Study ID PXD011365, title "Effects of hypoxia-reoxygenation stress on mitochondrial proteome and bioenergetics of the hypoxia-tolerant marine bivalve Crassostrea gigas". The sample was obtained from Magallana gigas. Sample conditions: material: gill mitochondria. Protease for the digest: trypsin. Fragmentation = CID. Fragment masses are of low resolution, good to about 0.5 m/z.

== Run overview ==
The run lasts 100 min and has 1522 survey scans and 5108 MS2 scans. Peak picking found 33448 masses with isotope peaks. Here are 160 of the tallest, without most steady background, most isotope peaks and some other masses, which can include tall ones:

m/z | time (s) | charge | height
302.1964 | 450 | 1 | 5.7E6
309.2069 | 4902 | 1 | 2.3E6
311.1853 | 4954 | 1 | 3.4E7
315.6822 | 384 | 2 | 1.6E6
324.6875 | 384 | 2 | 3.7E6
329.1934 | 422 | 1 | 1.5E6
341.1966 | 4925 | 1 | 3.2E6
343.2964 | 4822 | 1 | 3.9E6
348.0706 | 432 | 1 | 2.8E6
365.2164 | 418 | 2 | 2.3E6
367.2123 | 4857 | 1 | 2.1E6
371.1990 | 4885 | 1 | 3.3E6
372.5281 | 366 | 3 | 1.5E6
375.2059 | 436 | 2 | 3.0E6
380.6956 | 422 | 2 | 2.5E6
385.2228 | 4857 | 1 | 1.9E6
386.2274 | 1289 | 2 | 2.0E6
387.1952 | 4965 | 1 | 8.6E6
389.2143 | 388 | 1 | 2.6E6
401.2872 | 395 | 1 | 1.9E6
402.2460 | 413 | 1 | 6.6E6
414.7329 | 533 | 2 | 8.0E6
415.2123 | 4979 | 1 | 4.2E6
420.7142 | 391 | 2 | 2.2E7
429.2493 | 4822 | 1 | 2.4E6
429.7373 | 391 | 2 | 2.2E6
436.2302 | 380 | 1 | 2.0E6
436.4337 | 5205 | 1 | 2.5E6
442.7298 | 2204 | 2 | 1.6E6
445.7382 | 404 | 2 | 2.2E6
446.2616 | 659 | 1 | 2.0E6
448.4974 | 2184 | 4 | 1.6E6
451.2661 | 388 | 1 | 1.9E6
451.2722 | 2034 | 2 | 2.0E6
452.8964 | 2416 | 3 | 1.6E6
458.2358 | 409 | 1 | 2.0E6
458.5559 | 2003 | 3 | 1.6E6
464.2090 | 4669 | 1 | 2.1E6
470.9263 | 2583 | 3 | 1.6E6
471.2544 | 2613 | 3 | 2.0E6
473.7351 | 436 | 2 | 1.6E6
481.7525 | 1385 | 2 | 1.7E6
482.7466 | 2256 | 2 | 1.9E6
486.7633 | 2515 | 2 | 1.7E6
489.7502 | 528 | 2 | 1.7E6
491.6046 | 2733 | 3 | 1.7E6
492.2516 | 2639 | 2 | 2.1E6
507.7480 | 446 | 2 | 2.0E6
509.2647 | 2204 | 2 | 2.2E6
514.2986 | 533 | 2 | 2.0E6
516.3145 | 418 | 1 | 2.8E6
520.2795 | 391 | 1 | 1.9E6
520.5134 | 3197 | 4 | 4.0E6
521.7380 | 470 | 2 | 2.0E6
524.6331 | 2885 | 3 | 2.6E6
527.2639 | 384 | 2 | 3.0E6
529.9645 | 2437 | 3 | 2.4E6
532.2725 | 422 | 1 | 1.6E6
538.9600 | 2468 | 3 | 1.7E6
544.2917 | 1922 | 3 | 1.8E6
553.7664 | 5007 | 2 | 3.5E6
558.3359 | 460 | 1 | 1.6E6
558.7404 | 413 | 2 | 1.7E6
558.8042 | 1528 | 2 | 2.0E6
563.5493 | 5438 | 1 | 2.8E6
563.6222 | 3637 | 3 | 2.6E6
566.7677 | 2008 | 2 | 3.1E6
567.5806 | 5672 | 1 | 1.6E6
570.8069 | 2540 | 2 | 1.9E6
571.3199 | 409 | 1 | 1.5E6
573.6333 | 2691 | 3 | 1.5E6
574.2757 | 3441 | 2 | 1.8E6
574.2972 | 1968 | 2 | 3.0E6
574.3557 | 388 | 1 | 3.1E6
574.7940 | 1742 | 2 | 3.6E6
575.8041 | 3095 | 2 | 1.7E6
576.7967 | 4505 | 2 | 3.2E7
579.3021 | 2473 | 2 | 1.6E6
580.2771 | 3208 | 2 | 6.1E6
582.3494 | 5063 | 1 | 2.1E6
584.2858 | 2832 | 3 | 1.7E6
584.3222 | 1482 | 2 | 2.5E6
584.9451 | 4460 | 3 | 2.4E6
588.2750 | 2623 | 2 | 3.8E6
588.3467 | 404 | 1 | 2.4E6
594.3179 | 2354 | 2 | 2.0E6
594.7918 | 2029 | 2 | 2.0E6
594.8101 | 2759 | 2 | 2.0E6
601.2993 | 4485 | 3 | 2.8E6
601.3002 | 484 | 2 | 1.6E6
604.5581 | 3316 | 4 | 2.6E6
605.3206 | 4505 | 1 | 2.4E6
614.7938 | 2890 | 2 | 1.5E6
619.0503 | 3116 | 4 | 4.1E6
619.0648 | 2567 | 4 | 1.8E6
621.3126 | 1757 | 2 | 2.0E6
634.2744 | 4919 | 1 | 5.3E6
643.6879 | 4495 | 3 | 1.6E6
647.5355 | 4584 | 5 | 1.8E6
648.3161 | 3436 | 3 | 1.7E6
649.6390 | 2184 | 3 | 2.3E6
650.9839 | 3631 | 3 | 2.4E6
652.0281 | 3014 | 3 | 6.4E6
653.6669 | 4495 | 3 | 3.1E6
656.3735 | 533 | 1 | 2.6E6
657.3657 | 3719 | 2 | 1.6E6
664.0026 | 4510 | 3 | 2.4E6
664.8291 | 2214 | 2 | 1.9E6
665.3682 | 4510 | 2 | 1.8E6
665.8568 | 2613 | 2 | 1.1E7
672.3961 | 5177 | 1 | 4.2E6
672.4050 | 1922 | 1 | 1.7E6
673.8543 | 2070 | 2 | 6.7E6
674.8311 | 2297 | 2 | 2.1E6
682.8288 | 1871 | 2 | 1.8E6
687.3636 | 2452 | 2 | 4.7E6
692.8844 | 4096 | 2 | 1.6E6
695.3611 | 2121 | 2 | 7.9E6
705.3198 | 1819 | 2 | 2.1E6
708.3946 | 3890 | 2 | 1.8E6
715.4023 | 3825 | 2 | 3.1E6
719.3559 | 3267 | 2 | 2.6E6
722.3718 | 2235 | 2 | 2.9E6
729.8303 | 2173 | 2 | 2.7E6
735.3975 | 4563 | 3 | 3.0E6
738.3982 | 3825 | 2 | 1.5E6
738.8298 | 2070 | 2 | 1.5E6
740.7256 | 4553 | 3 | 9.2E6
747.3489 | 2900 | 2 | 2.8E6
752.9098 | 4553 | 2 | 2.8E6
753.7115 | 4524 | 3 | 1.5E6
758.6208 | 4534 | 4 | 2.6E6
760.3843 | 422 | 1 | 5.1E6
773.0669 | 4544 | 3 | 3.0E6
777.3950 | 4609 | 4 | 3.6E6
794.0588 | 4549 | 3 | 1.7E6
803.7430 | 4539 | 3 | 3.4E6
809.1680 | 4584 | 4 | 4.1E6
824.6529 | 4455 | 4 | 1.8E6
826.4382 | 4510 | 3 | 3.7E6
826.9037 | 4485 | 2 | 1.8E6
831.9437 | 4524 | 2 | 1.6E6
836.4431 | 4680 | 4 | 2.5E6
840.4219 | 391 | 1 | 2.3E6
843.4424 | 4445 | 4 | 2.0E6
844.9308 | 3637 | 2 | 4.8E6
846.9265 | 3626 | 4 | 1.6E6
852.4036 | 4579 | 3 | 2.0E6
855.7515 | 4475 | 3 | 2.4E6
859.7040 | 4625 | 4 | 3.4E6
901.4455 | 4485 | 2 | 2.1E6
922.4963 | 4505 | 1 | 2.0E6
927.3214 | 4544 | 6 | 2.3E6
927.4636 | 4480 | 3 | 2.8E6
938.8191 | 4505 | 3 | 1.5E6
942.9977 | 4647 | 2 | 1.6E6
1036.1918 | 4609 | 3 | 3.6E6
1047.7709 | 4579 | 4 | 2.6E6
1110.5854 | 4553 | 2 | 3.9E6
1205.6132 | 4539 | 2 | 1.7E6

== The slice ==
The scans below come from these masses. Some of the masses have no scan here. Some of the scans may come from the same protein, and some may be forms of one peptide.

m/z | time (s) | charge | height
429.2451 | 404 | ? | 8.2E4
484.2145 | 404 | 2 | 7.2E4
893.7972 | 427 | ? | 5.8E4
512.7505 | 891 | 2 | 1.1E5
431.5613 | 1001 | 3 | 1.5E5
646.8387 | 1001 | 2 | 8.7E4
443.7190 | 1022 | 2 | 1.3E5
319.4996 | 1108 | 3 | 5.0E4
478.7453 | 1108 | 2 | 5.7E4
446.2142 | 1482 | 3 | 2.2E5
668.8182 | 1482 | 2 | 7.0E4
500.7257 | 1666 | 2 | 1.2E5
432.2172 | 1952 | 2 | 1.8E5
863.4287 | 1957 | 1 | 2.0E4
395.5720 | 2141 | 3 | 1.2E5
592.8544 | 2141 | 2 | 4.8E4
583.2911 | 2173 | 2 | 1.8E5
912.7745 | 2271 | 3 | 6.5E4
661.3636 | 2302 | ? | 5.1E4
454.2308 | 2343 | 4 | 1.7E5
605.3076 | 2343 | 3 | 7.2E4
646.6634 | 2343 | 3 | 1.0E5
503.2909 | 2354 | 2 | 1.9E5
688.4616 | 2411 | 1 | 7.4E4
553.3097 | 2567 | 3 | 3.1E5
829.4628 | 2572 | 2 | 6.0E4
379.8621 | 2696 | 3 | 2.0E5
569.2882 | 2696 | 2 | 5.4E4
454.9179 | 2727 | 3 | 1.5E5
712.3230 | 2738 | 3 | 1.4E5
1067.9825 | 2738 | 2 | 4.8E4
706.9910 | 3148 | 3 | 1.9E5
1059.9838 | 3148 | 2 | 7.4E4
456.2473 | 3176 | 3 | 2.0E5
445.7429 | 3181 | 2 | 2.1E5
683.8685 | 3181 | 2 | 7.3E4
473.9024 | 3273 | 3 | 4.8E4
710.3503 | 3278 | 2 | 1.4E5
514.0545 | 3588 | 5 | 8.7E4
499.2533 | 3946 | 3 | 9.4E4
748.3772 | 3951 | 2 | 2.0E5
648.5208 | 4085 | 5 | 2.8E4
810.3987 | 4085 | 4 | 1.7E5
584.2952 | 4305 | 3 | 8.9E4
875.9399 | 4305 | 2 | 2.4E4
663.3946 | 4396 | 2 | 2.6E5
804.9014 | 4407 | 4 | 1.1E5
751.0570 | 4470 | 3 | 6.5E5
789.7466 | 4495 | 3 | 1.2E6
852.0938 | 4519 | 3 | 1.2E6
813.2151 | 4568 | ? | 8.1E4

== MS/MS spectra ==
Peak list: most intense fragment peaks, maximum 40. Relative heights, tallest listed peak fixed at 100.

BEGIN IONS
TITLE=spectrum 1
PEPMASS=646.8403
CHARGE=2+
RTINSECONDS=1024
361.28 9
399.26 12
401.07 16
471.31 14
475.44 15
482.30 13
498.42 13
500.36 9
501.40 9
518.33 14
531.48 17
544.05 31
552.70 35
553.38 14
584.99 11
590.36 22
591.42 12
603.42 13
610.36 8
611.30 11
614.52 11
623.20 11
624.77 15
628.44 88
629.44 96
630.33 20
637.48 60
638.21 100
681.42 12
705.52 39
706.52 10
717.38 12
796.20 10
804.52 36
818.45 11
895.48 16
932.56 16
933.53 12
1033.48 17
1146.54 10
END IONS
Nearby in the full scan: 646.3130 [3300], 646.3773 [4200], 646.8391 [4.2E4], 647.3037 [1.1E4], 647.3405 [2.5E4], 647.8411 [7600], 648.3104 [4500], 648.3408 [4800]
Ions assigned:
475.44  y4
590.36  y5 +D
705.52  y6 +D
804.52  y7 +V
932.56  y8 +Q
1033.48  y9 +T
552.70  y10^2 +A
603.42  y11^2 +T
361.28  b4
818.45  b8
1146.54  b11 +LKS
544.05  y10-H2O^2
471.31  b5-H2O
638.21  parent-H2O^2
706.52  y6 M+1
933.53  y8 M+1
Peptide matches:
1. STATQVDDLKSK: 99%
Source protein: Dynein beta chain, ciliary (CGI_10005381, K1PAG1, Magallana gigas)

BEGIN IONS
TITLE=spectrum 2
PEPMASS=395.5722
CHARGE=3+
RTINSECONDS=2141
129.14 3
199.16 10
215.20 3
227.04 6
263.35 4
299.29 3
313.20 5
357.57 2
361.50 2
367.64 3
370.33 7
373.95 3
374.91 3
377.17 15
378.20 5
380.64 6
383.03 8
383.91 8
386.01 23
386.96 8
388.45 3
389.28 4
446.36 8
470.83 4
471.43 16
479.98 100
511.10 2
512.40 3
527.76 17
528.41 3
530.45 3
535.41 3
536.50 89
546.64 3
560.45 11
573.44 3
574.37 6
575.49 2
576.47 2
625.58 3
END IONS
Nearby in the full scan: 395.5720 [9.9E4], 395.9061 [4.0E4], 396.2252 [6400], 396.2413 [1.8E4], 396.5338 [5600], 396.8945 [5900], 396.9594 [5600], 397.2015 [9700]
Ions assigned:
389.28  y3 +LEK
446.36  y4 +G
560.45  y5 +N
479.98  y8^2 +RLE
536.50  y9^2 +I
625.58  b5
370.33  b6^2 +N
199.16  a2
527.76  y9-H2O^2 or y9-NH3^2
Peptide matches:
1. IIRLENGLEK: 99%
Source protein: Dynein beta chain, ciliary (CGI_10005381, K1PAG1, Magallana gigas)

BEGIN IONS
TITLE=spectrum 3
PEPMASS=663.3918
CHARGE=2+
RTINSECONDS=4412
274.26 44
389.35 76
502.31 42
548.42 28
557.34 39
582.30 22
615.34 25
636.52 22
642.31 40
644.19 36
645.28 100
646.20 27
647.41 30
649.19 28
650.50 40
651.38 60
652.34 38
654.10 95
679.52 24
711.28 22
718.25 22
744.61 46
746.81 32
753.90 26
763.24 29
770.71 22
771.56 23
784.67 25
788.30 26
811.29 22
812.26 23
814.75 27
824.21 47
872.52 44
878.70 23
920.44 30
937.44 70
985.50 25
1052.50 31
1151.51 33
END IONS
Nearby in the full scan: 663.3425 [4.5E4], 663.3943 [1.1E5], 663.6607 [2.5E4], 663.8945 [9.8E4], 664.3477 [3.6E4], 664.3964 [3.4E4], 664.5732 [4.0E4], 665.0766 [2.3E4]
Ions assigned:
274.26  y2 +VR
389.35  y3 +D
502.31  y4 +L
615.34  y5 +L
744.61  y6 +E
872.52  y7 +Q
985.50  y8 +L
557.34  y9^2 +Q
582.30  b5
711.28  b6 +E
937.44  b8 +LL
1052.50  b9 +D
1151.51  b10 +V
548.42  y9-H2O^2
920.44  b8-NH3
654.10  parent-H2O^2
Peptide matches:
1. IVQLQELLDVR: 99%
Source protein: Dynein beta chain, ciliary (CGI_10005381, K1PAG1, Magallana gigas)

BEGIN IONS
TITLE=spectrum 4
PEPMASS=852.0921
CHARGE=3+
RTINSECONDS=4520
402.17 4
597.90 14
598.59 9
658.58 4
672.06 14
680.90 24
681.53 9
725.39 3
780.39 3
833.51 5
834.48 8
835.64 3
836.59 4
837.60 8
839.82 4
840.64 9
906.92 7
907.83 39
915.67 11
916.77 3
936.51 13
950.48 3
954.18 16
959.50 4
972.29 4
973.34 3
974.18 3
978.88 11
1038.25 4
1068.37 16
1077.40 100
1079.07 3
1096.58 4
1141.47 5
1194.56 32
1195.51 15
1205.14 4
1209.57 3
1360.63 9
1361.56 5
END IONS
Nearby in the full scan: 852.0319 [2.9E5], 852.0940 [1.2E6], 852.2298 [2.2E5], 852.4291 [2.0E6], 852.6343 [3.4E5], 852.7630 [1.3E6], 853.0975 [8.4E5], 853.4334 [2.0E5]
Ions assigned:
950.48  y7
1194.56  y9 +PF
597.90  y9^2
915.67  y15^2
972.29  y16^2 +L
1077.40  y18^2 +PL
1141.47  y19^2 +Q
402.17  b4
725.39  b7 +PLL
1360.63  b13
680.90  b13^2
1038.25  b19^2
833.51  y6-H2O
834.48  y6-NH3
672.06  b13-H2O^2
907.83  b17-H2O^2
1068.37  y18-H2O^2 or y18-NH3^2
835.64  y6-NH3 M+1
1195.51  y9 M+1
1361.56  b13 M+1
Peptide matches:
1. DSAQPLLEGHNPTPFVEIEFWK: 90%
Source protein: Dynein beta chain, ciliary (CGI_10005381, K1PAG1, Magallana gigas)

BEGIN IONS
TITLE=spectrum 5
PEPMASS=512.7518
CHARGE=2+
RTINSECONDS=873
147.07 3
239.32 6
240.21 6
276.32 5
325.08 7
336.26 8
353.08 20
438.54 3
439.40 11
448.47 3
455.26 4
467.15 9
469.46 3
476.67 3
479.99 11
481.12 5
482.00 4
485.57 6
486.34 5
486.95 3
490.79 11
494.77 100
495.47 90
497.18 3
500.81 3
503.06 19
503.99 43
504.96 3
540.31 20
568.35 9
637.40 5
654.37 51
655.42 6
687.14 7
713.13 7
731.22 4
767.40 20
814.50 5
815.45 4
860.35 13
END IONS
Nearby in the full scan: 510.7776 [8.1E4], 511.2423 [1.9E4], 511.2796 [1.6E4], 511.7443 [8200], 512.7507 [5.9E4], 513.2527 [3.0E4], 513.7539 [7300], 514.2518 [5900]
Ions assigned:
147.07  y1 +K
276.32  y2 +E
540.31  y4 +TY
654.37  y5 +N
767.40  y6 +I
448.47  y7^2 +Q
637.40  y5-NH3
353.08  b3-H2O
467.15  b4-H2O
568.35  b5-H2O
860.35  b7-H2O
439.40  y3 or y7-H2O^2
503.99  parent-H2O^2
655.42  y5 M+1
Peptide matches:
1. EQINTYEK: 99%
Source protein: Dynein beta chain, ciliary (CGI_10005381, K1PAG1, Magallana gigas)

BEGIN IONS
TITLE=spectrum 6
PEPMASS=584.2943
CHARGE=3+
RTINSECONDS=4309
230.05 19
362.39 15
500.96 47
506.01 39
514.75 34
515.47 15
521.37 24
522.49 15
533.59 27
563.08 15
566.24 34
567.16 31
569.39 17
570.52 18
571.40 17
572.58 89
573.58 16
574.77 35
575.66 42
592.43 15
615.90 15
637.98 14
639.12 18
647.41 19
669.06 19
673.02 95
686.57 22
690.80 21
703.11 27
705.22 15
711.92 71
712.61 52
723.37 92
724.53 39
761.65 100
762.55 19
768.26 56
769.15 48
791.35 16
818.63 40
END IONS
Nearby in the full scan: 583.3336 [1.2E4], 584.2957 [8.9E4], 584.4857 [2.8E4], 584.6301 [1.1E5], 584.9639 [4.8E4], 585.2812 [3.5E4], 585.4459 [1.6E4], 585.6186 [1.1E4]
Ions assigned:
521.37  y4
592.43  y5 +A
723.37  y6 +M
362.39  y6^2
533.59  y9^2 +KTL
647.41  y11^2 +EV
711.92  y12^2 +E
761.65  y13^2 +V
818.63  y14^2 +N
230.05  b2 +DN
514.75  b9^2
615.90  b11^2 +MA
703.11  y12-H2O^2
569.39  b5-H2O
724.53  y6 M+1
Peptide matches:
1. DNVEEVKTLMATWSK: 99%
Source protein: Dynein beta chain, ciliary (CGI_10005381, K1PAG1, Magallana gigas)

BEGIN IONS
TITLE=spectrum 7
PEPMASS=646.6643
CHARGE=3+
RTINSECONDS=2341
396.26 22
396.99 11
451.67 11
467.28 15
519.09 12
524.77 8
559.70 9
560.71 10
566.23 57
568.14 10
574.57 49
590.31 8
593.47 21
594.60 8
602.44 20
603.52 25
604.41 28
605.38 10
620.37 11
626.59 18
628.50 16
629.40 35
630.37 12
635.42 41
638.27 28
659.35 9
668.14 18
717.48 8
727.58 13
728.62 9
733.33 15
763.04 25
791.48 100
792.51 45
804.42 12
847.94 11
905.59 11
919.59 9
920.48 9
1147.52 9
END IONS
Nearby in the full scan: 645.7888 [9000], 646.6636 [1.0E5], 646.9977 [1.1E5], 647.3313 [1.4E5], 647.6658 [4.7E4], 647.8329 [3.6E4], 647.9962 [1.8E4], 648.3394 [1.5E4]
Ions assigned:
467.28  y3 +YER
791.48  y6 +PNL
396.26  y6^2
919.59  y7 +Q
568.14  y9^2 +TN
603.52  y10^2 +A
668.14  y11^2 +E
717.48  y12^2 +V
604.41  b5
733.33  b6 +E
804.42  b7 +A
905.59  b8 +T
1147.52  b10 +NQ
574.57  b10^2
727.58  b13-H2O^2
605.38  b5 M+1
792.51  y6 M+1
Peptide matches:
1. YKNVVEATNQPNLYER: 99%
Source protein: Dynein beta chain, ciliary (CGI_10005381, K1PAG1, Magallana gigas)

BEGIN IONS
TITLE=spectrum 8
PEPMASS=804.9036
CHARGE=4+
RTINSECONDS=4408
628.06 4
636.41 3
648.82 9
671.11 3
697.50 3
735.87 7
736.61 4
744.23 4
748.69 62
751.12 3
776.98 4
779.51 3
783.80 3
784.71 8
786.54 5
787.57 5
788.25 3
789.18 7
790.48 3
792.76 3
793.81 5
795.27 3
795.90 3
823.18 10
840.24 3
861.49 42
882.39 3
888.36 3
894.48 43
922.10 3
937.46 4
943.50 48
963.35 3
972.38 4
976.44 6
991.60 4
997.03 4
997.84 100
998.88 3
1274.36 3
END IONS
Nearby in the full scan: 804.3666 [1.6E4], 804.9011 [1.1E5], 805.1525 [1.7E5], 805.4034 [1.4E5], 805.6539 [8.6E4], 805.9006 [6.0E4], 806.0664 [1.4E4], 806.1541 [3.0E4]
Ions assigned:
736.61  y6
648.82  y16^3
823.18  y20^3
861.49  y21^3 +D
894.48  y22^3 +V
943.50  y23^3 +F
997.84  y24^3 +Y
636.41  b5
922.10  b15^2
Peptide matches:
1. LIYFVDDM[Oxidation]NM[Oxidation]PEVDKYFTVQPHTLIR: 90%
Source protein: Dynein beta chain, ciliary (CGI_10005381, K1PAG1, Magallana gigas)

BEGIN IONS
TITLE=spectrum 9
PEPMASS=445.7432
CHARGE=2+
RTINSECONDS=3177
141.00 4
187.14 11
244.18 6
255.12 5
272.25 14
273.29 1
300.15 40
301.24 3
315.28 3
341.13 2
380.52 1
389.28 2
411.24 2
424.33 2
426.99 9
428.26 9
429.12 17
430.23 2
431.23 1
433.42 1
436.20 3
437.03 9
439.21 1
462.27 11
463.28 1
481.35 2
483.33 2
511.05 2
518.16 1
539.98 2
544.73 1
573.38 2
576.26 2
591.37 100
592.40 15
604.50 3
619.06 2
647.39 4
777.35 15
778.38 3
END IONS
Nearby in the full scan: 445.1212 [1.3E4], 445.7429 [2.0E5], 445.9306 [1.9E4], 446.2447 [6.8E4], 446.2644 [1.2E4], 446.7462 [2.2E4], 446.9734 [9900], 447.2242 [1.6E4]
Ions assigned:
244.18  y2 +PK
315.28  y3 +A
462.27  y4 +F
591.37  y5 +E
777.35  y6 +W
389.28  y6^2
300.15  b2 +LW
429.12  b3 +E
576.26  b4 +F
647.39  b5 +A
573.38  y5-H2O
411.24  b3-H2O
272.25  a2
437.03  parent-H2O^2
430.23  b3 M+1
463.28  y4 M+1
592.40  y5 M+1
778.38  y6 M+1
Peptide matches:
1. LWEFAPK: 99%
Source protein: Dynein beta chain, ciliary (CGI_10005381, K1PAG1, Magallana gigas)

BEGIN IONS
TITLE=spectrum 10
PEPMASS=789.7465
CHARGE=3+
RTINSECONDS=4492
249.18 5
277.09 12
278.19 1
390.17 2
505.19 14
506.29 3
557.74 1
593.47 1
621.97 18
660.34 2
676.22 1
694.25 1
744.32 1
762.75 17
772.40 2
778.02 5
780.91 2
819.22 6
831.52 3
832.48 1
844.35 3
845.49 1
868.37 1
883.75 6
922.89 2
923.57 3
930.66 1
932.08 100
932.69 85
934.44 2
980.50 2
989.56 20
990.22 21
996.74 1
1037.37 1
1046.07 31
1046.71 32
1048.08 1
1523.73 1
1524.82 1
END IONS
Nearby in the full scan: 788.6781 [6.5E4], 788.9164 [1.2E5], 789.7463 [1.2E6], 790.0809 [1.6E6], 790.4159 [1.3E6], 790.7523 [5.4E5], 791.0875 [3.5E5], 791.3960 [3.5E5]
Ions assigned:
831.52  y7
762.75  y14^2
819.22  y15^2 +L
883.75  y16^2 +E
932.08  y17^2 +P
621.97  y17^3
989.56  y18^2 +D
1046.07  y19^2 +L
277.09  b2 +FE
390.17  b3 +L
505.19  b4 +D
844.35  b7 +PEL
1046.71  b19^2
249.18  a2
832.48  y7 M+1
845.49  b7 M+1
Peptide matches:
1. FELDPELPLQAALVHTSETTR: 99%
Source protein: Dynein beta chain, ciliary (CGI_10005381, K1PAG1, Magallana gigas)

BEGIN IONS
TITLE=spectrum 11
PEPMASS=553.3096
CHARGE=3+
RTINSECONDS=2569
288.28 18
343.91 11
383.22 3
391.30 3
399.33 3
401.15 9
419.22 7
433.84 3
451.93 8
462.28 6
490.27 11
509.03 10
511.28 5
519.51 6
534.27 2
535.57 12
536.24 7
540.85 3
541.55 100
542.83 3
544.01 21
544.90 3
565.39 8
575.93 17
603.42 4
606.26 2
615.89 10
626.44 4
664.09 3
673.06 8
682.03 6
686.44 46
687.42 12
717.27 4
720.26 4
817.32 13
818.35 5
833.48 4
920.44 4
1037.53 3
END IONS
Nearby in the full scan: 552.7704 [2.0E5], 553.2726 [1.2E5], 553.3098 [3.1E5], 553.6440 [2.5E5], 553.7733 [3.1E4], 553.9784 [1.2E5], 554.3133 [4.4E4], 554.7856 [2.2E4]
Ions assigned:
490.27  y4
603.42  y5 +L
717.27  y6 +N
451.93  y8^2 +KG
509.03  y9^2 +N
565.39  y10^2 +L
615.89  y11^2 +T
673.06  y12^2 +N
511.28  b5-H2O
433.84  b8-H2O^2
462.28  b9-H2O^2
1037.53  b10-H2O
575.93  b11-H2O^2
626.44  b12-H2O^2
Peptide matches:
1. EALNTLNKGNLTELK: 99%
Source protein: Dynein beta chain, ciliary (CGI_10005381, K1PAG1, Magallana gigas)

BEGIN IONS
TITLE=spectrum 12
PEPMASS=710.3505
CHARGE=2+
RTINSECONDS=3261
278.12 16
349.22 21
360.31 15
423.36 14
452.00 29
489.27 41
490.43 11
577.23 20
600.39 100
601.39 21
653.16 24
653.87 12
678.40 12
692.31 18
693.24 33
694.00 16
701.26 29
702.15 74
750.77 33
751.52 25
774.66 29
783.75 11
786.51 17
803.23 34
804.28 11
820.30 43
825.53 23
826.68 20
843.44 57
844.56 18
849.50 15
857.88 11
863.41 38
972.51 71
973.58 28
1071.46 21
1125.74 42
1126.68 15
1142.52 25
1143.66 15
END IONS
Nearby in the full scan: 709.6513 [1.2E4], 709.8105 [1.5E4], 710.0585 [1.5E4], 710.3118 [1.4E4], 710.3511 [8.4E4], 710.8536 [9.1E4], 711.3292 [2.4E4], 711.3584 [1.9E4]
Ions assigned:
600.39  y5
786.51  y6 +W
843.44  y7 +G
972.51  y8 +E
1071.46  y9 +V
278.12  b2 +YN
349.22  b3 +A
577.23  b5 +VE
820.30  b7 +GW
1142.52  y10 or b10-NH3
701.26  parent-H2O^2
702.15  parent-NH3^2
601.39  y5 M+1
844.56  y7 M+1
973.58  y8 M+1
Peptide matches:
1. YNAVEGWPELNK: 99%
Source protein: Dynein beta chain, ciliary (CGI_10005381, K1PAG1, Magallana gigas)

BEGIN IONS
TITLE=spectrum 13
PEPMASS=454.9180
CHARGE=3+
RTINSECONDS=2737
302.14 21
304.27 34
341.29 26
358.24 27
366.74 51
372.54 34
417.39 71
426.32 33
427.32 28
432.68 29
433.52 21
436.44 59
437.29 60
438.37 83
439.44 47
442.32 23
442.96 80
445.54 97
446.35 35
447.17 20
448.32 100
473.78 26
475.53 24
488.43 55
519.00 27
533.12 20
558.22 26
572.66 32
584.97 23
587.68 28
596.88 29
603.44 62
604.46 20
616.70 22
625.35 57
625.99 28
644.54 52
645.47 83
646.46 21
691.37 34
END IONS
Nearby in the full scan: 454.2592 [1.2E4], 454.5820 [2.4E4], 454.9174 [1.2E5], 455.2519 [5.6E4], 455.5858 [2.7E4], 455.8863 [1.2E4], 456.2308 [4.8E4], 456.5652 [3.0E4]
Ions assigned:
304.27  y2 +ER
417.39  y3 +L
488.43  y4 +A
603.44  y5 +D
533.12  y9^2
596.88  y10^2 +Q
625.35  y11^2 +G
438.37  b8^2
473.78  b9^2 +A
604.46  y5 M+1
Peptide matches:
1. LGQKGYLDALER: 99%
Source protein: Dynein beta chain, ciliary (CGI_10005381, K1PAG1, Magallana gigas)

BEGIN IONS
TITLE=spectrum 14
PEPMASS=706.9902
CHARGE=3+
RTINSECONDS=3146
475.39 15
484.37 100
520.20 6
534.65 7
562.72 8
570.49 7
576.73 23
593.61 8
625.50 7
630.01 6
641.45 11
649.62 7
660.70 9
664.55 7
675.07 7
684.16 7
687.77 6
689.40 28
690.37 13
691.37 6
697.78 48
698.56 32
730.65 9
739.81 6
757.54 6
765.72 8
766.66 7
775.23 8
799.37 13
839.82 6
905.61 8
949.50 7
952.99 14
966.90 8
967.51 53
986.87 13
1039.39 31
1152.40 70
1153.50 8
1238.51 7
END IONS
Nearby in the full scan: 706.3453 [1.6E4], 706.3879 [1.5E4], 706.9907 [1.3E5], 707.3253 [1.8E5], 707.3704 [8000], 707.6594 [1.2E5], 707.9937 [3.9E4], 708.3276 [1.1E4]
Ions assigned:
641.45  y5
799.37  y7 +SA
967.51  y9 +PA
484.37  y9^2
1039.39  b9
520.20  b9^2
1152.40  b10 +I
576.73  b10^2
625.50  b11^2 +P
660.70  b12^2 +A
739.81  b14^2 +SA
775.23  b15^2 +A
839.82  b16^2 +E
905.61  b17^2 +M
986.87  b18^2 +Y
949.50  y9-H2O
475.39  y9-H2O^2
1153.50  b10 M+1
Peptide matches:
1. YLESSSQEDIPASAAEMYK: 90%
Source protein: Dynein beta chain, ciliary (CGI_10005381, K1PAG1, Magallana gigas)

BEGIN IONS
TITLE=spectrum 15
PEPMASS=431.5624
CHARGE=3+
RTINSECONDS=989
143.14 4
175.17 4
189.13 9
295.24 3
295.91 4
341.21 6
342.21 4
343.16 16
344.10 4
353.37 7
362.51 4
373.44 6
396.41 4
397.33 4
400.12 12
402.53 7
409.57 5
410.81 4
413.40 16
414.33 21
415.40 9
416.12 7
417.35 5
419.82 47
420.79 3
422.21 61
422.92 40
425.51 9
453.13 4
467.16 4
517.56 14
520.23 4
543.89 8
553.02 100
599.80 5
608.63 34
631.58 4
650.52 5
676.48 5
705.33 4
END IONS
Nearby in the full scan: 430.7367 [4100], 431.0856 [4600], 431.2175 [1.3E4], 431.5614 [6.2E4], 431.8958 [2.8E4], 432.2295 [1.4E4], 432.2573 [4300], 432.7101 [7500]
Ions assigned:
705.33  y6
353.37  y6^2
517.56  y9^2 +TQV
553.02  y10^2 +A
189.13  b2 +ST
343.16  b4-H2O or b7-H2O^2
425.51  parent-H2O^3
Peptide matches:
1. STATQVDDLKSK: 99%
Source protein: Dynein beta chain, ciliary (CGI_10005381, K1PAG1, Magallana gigas)

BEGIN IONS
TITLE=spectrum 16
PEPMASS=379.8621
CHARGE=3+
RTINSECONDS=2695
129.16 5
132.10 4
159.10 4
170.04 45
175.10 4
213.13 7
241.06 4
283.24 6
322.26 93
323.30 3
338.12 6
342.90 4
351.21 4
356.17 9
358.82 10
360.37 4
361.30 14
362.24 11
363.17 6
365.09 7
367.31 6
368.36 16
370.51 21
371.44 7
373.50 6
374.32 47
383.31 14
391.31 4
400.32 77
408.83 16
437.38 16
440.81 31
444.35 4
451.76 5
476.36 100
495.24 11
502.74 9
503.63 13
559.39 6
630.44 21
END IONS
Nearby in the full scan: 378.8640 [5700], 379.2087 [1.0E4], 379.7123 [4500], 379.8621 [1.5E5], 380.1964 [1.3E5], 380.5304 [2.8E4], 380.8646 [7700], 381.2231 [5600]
Ions assigned:
175.10  y1 +R
322.26  y2 +F
437.38  y3 +D
283.24  y4^2 +K
383.31  y6^2 +SI
440.81  y7^2 +D
476.36  y8^2 +A
408.83  b7^2
374.32  parent-H2O^3
Peptide matches:
1. WADSIKDFR: 99%
Source protein: Dynein beta chain, ciliary (CGI_10005381, K1PAG1, Magallana gigas)

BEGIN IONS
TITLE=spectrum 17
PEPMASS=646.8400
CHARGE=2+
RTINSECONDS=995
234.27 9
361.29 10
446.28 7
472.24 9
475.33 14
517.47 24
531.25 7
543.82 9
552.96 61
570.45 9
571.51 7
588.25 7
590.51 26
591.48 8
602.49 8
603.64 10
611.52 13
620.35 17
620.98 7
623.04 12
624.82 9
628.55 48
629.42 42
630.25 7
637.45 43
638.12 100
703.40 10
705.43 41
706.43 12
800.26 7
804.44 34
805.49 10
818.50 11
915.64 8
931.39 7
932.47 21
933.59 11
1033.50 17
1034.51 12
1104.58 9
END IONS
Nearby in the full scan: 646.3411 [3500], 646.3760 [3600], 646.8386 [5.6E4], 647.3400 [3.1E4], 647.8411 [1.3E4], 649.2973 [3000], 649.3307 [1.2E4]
Same neutral mass as scan 15, at another charge and at about the same time. Recurring here: that scan's y6, y9^2 and y10^2.
Ions assigned:
234.27  y2 +SK
475.33  y4 +LK
590.51  y5 +D
705.43  y6 +D
804.44  y7 +V
932.47  y8 +Q
1033.50  y9 +T
517.47  y9^2
1104.58  y10 +A
552.96  y10^2
603.64  y11^2 +T
361.29  b4
588.25  b6 +QV
703.40  b7 +D
818.50  b8 +D
931.39  b9 +L
915.64  y8-NH3
472.24  b5-NH3
570.45  b6-H2O
800.26  b8-H2O
638.12  parent-H2O^2
591.48  y5 M+1
706.43  y6 M+1
805.49  y7 M+1
933.59  y8 M+1
1034.51  y9 M+1
Peptide matches:
1. STATQVDDLKSK: 99%
Source protein: Dynein beta chain, ciliary (CGI_10005381, K1PAG1, Magallana gigas)

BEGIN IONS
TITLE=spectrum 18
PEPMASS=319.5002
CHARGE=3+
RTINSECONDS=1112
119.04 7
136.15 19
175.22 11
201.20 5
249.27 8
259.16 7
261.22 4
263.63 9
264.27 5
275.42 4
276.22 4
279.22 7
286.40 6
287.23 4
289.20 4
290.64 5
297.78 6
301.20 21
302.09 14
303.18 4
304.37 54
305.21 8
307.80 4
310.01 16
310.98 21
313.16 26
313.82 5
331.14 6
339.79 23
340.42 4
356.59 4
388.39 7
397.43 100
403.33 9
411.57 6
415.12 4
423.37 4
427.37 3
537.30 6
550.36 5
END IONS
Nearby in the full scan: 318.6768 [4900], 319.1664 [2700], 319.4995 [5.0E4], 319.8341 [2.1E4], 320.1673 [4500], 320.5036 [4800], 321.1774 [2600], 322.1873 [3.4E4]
Ions assigned:
175.22  y1 +R
304.37  y2 +E
403.33  y3 +V
550.36  y4 +F
339.79  y5^2 +K
397.43  y6^2 +D
279.22  b2 +YD
261.22  b2-H2O
136.15  imm(Y)
Peptide matches:
1. YDKFVER: 99%
Source protein: Dynein beta chain, ciliary (CGI_10005381, K1PAG1, Magallana gigas)

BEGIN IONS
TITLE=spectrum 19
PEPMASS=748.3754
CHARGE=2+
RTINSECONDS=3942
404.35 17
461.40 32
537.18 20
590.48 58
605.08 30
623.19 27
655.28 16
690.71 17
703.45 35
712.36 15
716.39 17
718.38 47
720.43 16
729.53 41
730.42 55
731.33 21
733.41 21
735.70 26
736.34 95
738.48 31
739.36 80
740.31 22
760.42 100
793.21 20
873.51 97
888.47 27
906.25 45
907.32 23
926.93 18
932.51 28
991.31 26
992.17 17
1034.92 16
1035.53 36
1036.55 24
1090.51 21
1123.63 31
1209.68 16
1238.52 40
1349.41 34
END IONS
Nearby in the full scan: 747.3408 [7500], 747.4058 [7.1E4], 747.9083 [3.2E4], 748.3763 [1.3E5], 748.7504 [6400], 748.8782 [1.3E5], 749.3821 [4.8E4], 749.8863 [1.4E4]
Ions assigned:
461.40  y4
590.48  y5 +E
703.45  y6 +L
760.42  y7 +G
873.51  y8 +L
1036.55  y9 +Y
1123.63  y10 +S
1238.52  y11 +D
623.19  b5
736.34  b6 +L
793.21  b7 +G
1035.53  b9 +LE
888.47  b8-H2O
739.36  parent-H2O^2
Peptide matches:
1. AWDSYLGLENTVK: 99%
Source protein: Dynein beta chain, ciliary (CGI_10005381, K1PAG1, Magallana gigas)

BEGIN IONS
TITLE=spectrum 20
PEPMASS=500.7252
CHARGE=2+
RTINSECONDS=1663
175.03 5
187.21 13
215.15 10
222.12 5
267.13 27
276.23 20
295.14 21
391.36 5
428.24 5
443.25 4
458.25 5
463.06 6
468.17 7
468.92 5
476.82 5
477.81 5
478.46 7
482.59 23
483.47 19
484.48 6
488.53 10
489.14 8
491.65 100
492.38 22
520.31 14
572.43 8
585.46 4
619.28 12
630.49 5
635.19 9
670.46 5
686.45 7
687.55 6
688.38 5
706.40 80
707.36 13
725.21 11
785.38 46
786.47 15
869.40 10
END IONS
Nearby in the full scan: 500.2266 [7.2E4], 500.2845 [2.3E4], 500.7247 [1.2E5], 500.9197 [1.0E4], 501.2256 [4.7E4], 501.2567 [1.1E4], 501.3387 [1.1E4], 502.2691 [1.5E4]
Ions assigned:
175.03  y1 +R
276.23  y2 +T
391.36  y3 +D
520.31  y4 +E
619.28  y5 +V
706.40  y6 +S
869.40  y7 +Y
295.14  b2 +MY
725.21  b6
267.13  a2
491.65  parent-H2O^2
707.36  y6 M+1
Peptide matches:
1. MYSVEDTR: 99%
Source protein: Dynein beta chain, ciliary (CGI_10005381, K1PAG1, Magallana gigas)

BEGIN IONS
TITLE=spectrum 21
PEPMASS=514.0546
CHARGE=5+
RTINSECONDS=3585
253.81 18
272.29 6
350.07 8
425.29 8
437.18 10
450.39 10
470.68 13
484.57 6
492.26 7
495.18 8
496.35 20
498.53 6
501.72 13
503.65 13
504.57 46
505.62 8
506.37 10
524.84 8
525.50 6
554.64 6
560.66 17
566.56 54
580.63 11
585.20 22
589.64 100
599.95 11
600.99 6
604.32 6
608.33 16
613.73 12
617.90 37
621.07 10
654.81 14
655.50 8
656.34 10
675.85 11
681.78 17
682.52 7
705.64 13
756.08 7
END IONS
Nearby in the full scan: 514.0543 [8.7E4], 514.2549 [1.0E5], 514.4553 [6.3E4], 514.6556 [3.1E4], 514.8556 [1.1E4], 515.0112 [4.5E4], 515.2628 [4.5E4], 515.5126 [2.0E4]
Ions assigned:
272.29  y2 +PR
506.37  y4 +PH
253.81  y4^2
524.84  y8^2
589.64  y9^2 +E
654.81  y10^2 +M
437.18  y10^3
705.64  y11^2 +T
756.08  y12^2 +T
504.57  y12^3
566.56  y13^3 +W
621.07  b11-H2O^2
Peptide matches:
1. VLKELDATWTTMEFEHEPHPR: 99%
Source protein: Dynein beta chain, ciliary (CGI_10005381, K1PAG1, Magallana gigas)

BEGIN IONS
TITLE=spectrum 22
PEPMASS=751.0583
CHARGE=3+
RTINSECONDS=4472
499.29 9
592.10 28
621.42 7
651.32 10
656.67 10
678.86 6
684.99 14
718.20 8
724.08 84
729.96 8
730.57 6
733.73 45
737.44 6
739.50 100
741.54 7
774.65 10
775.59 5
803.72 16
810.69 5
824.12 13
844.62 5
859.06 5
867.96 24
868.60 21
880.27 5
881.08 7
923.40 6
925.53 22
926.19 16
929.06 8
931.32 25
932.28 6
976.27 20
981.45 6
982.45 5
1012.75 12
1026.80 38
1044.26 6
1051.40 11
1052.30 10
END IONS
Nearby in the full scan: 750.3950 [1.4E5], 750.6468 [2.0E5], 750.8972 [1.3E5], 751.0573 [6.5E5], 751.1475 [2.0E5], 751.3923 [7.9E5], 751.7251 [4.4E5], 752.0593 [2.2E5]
Ions assigned:
844.62  y7
592.10  y10^2 +PLK
656.67  y11^2 +E
729.96  y12^2 +F
803.72  y13^2 +M[Oxidation]
867.96  y14^2 +E
925.53  y15^2 +D
976.27  y16^2 +T
651.32  y16^3
1026.80  y17^2 +T
684.99  y17^3
859.06  y14-H2O^2
499.29  b5-H2O
923.40  b8-NH3
1051.40  b9-H2O
Peptide matches:
1. QATTDEM[Oxidation]FEPLKQTIELLK: 99%
Source protein: Dynein beta chain, ciliary (CGI_10005381, K1PAG1, Magallana gigas)

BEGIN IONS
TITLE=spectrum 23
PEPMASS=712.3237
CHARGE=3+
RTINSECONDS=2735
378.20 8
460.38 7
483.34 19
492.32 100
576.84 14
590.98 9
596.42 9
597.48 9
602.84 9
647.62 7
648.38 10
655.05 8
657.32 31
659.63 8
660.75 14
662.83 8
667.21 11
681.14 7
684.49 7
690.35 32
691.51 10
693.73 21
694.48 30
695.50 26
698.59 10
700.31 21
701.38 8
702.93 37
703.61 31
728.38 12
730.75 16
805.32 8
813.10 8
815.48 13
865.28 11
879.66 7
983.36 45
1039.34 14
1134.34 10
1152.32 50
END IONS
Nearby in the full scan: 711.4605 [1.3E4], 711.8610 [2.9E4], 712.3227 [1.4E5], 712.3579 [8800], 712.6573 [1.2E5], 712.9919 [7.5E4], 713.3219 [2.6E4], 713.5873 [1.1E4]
Relative to scan 14, the neutral mass is about 16.00 Da heavier. The peaks in common include that scan's b9, b10, b10^2 and b12^2. Shifted by that mass, divided by the ion's charge: that scan's y5 to 657.32, y7 to 815.48, y9 to 983.36, y9^2 to 492.32.
Ions assigned:
657.32  y5
728.38  y6 +A
815.48  y7 +S
983.36  y9 +PA
492.32  y9^2
865.28  y16^2
667.21  b6
1039.34  b9 +QED
1152.32  b10 +I
576.84  b10^2
660.75  b12^2 +PA
483.34  y9-H2O^2
1134.34  b10-H2O
730.75  b14-H2O^2
378.20  a3
Peptide matches:
1. YLESSSQEDIPASAAEM[Oxidation]YK: 90%
Source protein: Dynein beta chain, ciliary (CGI_10005381, K1PAG1, Magallana gigas)

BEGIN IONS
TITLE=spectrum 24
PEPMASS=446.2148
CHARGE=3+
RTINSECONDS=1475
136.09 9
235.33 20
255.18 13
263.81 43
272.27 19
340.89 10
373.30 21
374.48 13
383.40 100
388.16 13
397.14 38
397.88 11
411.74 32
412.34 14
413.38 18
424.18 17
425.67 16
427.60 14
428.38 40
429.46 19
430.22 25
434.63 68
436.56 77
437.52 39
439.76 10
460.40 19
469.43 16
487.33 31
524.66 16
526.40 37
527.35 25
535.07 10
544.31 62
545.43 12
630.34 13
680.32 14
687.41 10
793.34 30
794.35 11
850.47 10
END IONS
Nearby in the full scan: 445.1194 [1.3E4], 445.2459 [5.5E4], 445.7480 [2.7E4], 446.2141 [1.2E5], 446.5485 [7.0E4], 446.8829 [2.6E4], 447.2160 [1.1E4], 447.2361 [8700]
Ions assigned:
272.27  y2 +PR
373.30  y3 +T
487.33  y4 +N
544.31  y5 +G
388.16  b3 +YSH
680.32  b5 +EY
340.89  b5^2
793.34  b6 +L
397.14  b6^2
850.47  b7 +G
425.67  b7^2
255.18  y2-NH3
263.81  y5-H2O^2
136.09  imm(Y)
545.43  y5 M+1
794.35  b6 M+1
Peptide matches:
1. YSHEYLGNTPR: 99%
Source protein: Dynein beta chain, ciliary (CGI_10005381, K1PAG1, Magallana gigas)

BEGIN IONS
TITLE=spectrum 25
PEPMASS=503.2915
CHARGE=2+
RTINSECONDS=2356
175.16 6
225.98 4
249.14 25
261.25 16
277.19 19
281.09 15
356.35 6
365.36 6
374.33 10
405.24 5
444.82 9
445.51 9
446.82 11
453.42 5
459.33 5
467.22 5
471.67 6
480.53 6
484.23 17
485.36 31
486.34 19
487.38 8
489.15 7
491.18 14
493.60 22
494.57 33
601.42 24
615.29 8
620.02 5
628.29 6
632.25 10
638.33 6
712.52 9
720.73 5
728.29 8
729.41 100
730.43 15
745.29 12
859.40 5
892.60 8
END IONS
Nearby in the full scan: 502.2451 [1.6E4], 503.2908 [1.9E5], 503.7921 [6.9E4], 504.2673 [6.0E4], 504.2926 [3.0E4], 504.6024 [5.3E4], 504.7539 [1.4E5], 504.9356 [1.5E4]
Ions assigned:
261.25  y2 +NK
374.33  y3 +L
601.42  y5 +NL
729.41  y6 +Q
365.36  y6^2
892.60  y7 +Y
446.82  y7^2
277.19  b2 +LY
405.24  b3 +Q
632.25  b5 +NL
745.29  b6 +L
859.40  b7 +N
356.35  y3-H2O
712.52  y6-NH3
615.29  b5-NH3
728.29  b6-NH3
249.14  a2
494.57  parent-H2O^2
730.43  y6 M+1
Peptide matches:
1. LYQNLLNK: 99%
Source protein: Dynein beta chain, ciliary (CGI_10005381, K1PAG1, Magallana gigas)

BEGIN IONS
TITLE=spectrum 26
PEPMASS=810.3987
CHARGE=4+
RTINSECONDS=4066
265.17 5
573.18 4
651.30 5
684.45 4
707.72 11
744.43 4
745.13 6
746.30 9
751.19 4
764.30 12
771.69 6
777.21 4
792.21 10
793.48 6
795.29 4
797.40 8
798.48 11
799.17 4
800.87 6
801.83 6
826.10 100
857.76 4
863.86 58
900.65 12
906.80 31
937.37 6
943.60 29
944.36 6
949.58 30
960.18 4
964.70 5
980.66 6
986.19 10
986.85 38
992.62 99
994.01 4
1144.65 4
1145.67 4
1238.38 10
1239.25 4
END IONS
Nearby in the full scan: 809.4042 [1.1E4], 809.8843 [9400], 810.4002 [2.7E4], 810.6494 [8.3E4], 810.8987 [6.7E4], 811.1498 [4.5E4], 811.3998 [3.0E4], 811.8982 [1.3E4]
Ions assigned:
1144.65  y9
707.72  y17^3
793.48  y19^3 +EE
1238.38  y20^2 +P
826.10  y20^3
863.86  y21^3 +L
906.80  y22^3 +E
949.58  y23^3 +Q
992.62  y24^3 +E
265.17  b2 +TY
651.30  b5 +EQE
764.30  b6 +L
986.19  y24-H2O^3
746.30  b6-H2O
797.40  b13-H2O^2
900.65  y22-H2O^3 or y7-H2O
943.60  y23-NH3^3 or y23-H2O^3
Peptide matches:
1. TYEQELPEEVHQQLQELPEQWNNTKK: 90%
Source protein: Dynein beta chain, ciliary (CGI_10005381, K1PAG1, Magallana gigas)

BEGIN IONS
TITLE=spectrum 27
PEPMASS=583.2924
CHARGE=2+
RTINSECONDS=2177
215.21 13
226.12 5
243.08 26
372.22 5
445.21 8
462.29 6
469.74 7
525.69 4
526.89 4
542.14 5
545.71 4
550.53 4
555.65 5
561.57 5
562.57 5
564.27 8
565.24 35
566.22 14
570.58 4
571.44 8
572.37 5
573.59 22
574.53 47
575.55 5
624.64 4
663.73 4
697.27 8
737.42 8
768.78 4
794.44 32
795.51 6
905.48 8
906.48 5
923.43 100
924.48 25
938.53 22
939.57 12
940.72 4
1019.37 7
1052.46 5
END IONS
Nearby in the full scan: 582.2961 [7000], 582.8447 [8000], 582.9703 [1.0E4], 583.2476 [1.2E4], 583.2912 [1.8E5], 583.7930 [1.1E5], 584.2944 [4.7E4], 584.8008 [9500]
Ions assigned:
445.21  y4
737.42  y6 +YE
794.44  y7 +G
923.43  y8 +E
462.29  y8^2
1052.46  y9 +E
526.89  y9^2
243.08  b2 +LE
372.22  b3 +E
1019.37  b9
905.48  y8-H2O
215.21  a2
564.27  a5
574.53  parent-H2O^2
795.51  y7 M+1
924.48  y8 M+1
Peptide matches:
1. LEEGYENALK: 99%
Source protein: Dynein beta chain, ciliary (CGI_10005381, K1PAG1, Magallana gigas)

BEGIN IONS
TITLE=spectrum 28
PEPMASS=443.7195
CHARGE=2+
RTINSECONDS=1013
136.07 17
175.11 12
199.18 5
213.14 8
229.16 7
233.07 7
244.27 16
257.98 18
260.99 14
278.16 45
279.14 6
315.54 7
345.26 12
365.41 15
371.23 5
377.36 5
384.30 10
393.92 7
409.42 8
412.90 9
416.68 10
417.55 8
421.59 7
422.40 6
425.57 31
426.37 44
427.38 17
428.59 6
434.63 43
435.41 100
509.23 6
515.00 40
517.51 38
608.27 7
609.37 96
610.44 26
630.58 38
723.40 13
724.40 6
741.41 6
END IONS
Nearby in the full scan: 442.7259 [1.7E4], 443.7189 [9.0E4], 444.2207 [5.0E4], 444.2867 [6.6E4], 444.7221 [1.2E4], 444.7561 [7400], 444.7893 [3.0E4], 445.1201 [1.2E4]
Ions assigned:
244.27  y2 +PK
345.26  y3 +T
609.37  y5 +YT
723.40  y6 +N
278.16  b2 +YN
260.99  b2-NH3
434.63  parent-H2O^2
610.44  y5 M+1
724.40  y6 M+1
Peptide matches:
1. YNYTTPK: 65%
2. none of these: 35%
Source protein: Dynein beta chain, ciliary (CGI_10005381, K1PAG1, Magallana gigas), if the peptide is right

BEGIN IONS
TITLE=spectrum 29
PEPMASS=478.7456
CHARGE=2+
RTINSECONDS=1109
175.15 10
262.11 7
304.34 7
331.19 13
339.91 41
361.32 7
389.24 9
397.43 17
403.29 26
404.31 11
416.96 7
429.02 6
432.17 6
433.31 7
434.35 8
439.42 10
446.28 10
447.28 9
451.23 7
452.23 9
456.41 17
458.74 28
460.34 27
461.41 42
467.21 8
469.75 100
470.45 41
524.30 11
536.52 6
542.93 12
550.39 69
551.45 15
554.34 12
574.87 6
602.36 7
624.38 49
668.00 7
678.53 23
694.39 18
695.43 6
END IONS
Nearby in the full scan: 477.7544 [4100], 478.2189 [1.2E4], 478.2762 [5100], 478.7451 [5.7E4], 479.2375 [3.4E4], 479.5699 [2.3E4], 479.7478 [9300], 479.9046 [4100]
Same neutral mass as scan 18, at another charge and at about the same time. Recurring here: that scan's y1, y2, y3, y4, y5^2 and y6^2.
Ions assigned:
175.15  y1 +R
304.34  y2 +E
403.29  y3 +V
550.39  y4 +F
678.53  y5 +K
339.91  y5^2
397.43  y6^2 +D
554.34  b4
262.11  b2-NH3
389.24  b3-H2O
469.75  parent-H2O^2
551.45  y4 M+1
Peptide matches:
1. YDKFVER: 99%
Source protein: Dynein beta chain, ciliary (CGI_10005381, K1PAG1, Magallana gigas)

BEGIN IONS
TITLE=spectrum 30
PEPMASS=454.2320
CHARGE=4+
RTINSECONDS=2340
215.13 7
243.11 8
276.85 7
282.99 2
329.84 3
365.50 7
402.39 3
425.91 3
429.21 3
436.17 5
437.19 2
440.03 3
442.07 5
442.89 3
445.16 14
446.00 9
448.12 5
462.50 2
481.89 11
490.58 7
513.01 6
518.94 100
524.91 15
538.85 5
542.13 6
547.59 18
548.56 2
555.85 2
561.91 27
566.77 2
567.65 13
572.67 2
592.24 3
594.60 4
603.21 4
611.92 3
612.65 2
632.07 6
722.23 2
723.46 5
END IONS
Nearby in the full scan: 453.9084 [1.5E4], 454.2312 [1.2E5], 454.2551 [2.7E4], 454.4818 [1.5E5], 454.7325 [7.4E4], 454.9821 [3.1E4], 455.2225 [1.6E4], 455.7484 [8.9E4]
Ions assigned:
547.59  y9^2
611.92  y10^2 +E
524.91  y13^3 +EGY
567.65  y14^3 +E
243.11  b2 +LE
429.21  b4 +EG
592.24  b5 +Y
518.94  y13-H2O^3
445.16  b8-H2O^2 or b8-NH3^2
481.89  y12^3 or y8-NH3^2
Peptide matches:
1. LEEGYENALKDYNKK: 99%
Source protein: Dynein beta chain, ciliary (CGI_10005381, K1PAG1, Magallana gigas)

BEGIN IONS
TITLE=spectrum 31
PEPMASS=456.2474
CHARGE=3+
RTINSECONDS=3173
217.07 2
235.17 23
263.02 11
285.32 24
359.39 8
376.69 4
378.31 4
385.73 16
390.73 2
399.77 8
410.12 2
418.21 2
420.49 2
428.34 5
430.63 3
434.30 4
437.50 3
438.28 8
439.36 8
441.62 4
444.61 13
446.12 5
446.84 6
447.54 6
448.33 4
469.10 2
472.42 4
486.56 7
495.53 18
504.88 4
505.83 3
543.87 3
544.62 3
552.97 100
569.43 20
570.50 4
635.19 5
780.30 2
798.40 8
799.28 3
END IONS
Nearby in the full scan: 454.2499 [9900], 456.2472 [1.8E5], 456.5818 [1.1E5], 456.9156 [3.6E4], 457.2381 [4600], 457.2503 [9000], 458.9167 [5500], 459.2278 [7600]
Ions assigned:
359.39  y3 +IVK
472.42  y4 +L
569.43  y5 +P
285.32  y5^2
495.53  y8^2 +EKY
552.97  y9^2 +D
263.02  b2 +DF
378.31  b3 +D
635.19  b5 +EK
798.40  b6 +Y
399.77  b6^2
504.88  b8^2 +PL
235.17  a2
570.50  y5 M+1
799.28  b6 M+1
Peptide matches:
1. DFDEKYPLIVK: 99%
Source protein: Dynein beta chain, ciliary (CGI_10005381, K1PAG1, Magallana gigas)

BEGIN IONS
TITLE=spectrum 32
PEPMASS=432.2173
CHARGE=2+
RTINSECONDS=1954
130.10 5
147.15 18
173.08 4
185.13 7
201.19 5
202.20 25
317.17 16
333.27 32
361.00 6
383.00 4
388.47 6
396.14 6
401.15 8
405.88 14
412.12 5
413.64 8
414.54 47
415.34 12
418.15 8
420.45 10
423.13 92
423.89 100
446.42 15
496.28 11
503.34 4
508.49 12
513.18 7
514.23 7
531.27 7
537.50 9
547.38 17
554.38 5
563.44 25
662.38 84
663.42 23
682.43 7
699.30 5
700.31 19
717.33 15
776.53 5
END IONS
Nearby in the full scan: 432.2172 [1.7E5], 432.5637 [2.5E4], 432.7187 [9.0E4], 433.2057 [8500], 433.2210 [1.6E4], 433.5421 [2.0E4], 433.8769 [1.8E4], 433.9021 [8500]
Ions assigned:
147.15  y1 +K
333.27  y2 +W
446.42  y3 +L
547.38  y4 +T
662.38  y5 +D
776.53  y6 +N
202.20  b2 +SN
317.17  b3 +D
418.15  b4 +T
531.27  b5 +L
717.33  b6 +W
130.10  y1-NH3
185.13  b2-NH3
401.15  b4-NH3
513.18  b5-H2O
699.30  b6-H2O
700.31  b6-NH3
503.34  a5
423.13  parent-H2O^2
663.42  y5 M+1
Peptide matches:
1. SNDTLWK: 99%
Source protein: Dynein beta chain, ciliary (CGI_10005381, K1PAG1, Magallana gigas)

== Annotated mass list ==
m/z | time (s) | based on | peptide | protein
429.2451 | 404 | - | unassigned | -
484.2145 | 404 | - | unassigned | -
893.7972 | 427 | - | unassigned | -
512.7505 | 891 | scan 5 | EQINTYEK | Dynein beta chain, ciliary (K1PAG1)
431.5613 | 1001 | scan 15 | STATQVDDLKSK | Dynein beta chain, ciliary (K1PAG1)
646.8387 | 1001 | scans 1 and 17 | STATQVDDLKSK | Dynein beta chain, ciliary (K1PAG1)
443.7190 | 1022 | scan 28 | YNYTTPK (uncertain) | Dynein beta chain, ciliary (K1PAG1), if the peptide is right
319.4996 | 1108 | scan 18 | YDKFVER | Dynein beta chain, ciliary (K1PAG1)
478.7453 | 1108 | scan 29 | YDKFVER | Dynein beta chain, ciliary (K1PAG1)
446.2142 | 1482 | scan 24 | YSHEYLGNTPR | Dynein beta chain, ciliary (K1PAG1)
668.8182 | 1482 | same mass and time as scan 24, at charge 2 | YSHEYLGNTPR | Dynein beta chain, ciliary (K1PAG1)
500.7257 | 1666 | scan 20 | MYSVEDTR | Dynein beta chain, ciliary (K1PAG1)
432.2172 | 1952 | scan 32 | SNDTLWK | Dynein beta chain, ciliary (K1PAG1)
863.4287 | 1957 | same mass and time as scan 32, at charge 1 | SNDTLWK | Dynein beta chain, ciliary (K1PAG1)
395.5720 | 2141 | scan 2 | IIRLENGLEK | Dynein beta chain, ciliary (K1PAG1)
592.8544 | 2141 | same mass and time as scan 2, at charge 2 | IIRLENGLEK | Dynein beta chain, ciliary (K1PAG1)
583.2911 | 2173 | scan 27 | LEEGYENALK | Dynein beta chain, ciliary (K1PAG1)
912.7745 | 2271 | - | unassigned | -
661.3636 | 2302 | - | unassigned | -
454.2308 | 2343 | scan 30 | LEEGYENALKDYNKK | Dynein beta chain, ciliary (K1PAG1)
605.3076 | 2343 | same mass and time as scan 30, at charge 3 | LEEGYENALKDYNKK | Dynein beta chain, ciliary (K1PAG1)
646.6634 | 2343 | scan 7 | YKNVVEATNQPNLYER | Dynein beta chain, ciliary (K1PAG1)
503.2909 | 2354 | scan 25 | LYQNLLNK | Dynein beta chain, ciliary (K1PAG1)
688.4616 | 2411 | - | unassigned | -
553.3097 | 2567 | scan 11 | EALNTLNKGNLTELK | Dynein beta chain, ciliary (K1PAG1)
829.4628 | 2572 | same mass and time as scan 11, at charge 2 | EALNTLNKGNLTELK | Dynein beta chain, ciliary (K1PAG1)
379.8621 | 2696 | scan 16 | WADSIKDFR | Dynein beta chain, ciliary (K1PAG1)
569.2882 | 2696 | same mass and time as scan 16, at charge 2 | WADSIKDFR | Dynein beta chain, ciliary (K1PAG1)
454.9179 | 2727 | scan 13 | LGQKGYLDALER | Dynein beta chain, ciliary (K1PAG1)
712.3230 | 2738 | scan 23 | YLESSSQEDIPASAAEM[Oxidation]YK | Dynein beta chain, ciliary (K1PAG1)
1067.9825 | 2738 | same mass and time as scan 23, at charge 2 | YLESSSQEDIPASAAEM[Oxidation]YK | Dynein beta chain, ciliary (K1PAG1)
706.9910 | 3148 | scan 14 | YLESSSQEDIPASAAEMYK | Dynein beta chain, ciliary (K1PAG1)
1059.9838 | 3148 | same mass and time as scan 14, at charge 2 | YLESSSQEDIPASAAEMYK | Dynein beta chain, ciliary (K1PAG1)
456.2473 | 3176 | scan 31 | DFDEKYPLIVK | Dynein beta chain, ciliary (K1PAG1)
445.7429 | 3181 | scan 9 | LWEFAPK | Dynein beta chain, ciliary (K1PAG1)
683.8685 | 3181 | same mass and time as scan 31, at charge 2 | DFDEKYPLIVK | Dynein beta chain, ciliary (K1PAG1)
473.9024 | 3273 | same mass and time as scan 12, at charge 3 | YNAVEGWPELNK | Dynein beta chain, ciliary (K1PAG1)
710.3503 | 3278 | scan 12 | YNAVEGWPELNK | Dynein beta chain, ciliary (K1PAG1)
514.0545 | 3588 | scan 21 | VLKELDATWTTMEFEHEPHPR | Dynein beta chain, ciliary (K1PAG1)
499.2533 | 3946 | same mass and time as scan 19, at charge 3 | AWDSYLGLENTVK | Dynein beta chain, ciliary (K1PAG1)
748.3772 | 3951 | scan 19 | AWDSYLGLENTVK | Dynein beta chain, ciliary (K1PAG1)
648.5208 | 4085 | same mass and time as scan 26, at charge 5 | TYEQELPEEVHQQLQELPEQWNNTKK | Dynein beta chain, ciliary (K1PAG1)
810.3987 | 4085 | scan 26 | TYEQELPEEVHQQLQELPEQWNNTKK | Dynein beta chain, ciliary (K1PAG1)
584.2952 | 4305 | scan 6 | DNVEEVKTLMATWSK | Dynein beta chain, ciliary (K1PAG1)
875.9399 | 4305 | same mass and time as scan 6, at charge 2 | DNVEEVKTLMATWSK | Dynein beta chain, ciliary (K1PAG1)
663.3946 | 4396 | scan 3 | IVQLQELLDVR | Dynein beta chain, ciliary (K1PAG1)
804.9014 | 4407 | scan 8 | LIYFVDDM[Oxidation]NM[Oxidation]PEVDKYFTVQPHTLIR | Dynein beta chain, ciliary (K1PAG1)
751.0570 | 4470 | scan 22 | QATTDEM[Oxidation]FEPLKQTIELLK | Dynein beta chain, ciliary (K1PAG1)
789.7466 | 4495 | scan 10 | FELDPELPLQAALVHTSETTR | Dynein beta chain, ciliary (K1PAG1)
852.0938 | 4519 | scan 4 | DSAQPLLEGHNPTPFVEIEFWK | Dynein beta chain, ciliary (K1PAG1)
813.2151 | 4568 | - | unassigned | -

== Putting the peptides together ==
- Scans 1, 2, 3, 4, 5, 6, 7, 8, 9, 10, 11, 12, 13, 14, 15, 16, 17, 18, 19, 20, 21, 22, 23, 24, 25, 26, 27, 29, 30, 31 and 32: 27 peptides of Dynein beta chain, ciliary (CGI_10005381, K1PAG1, Magallana gigas). These scans cover residues 33-40, 211-232, 403-409, 415-421, 538-548, 685-710, 785-799, 1037-1044, 1136-1180, 1329-1341, 1413-1433, 1537-1552, 1715-1729, 1809-1819, 2111-2121, 2416-2436, 2516-2541, 2743-2754, 3025-3032, 3041-3050, 3053-3064, 3137-3151, 3338-3346 and 3465-3476 of its 4464 residues. Scan 28 may belong here too.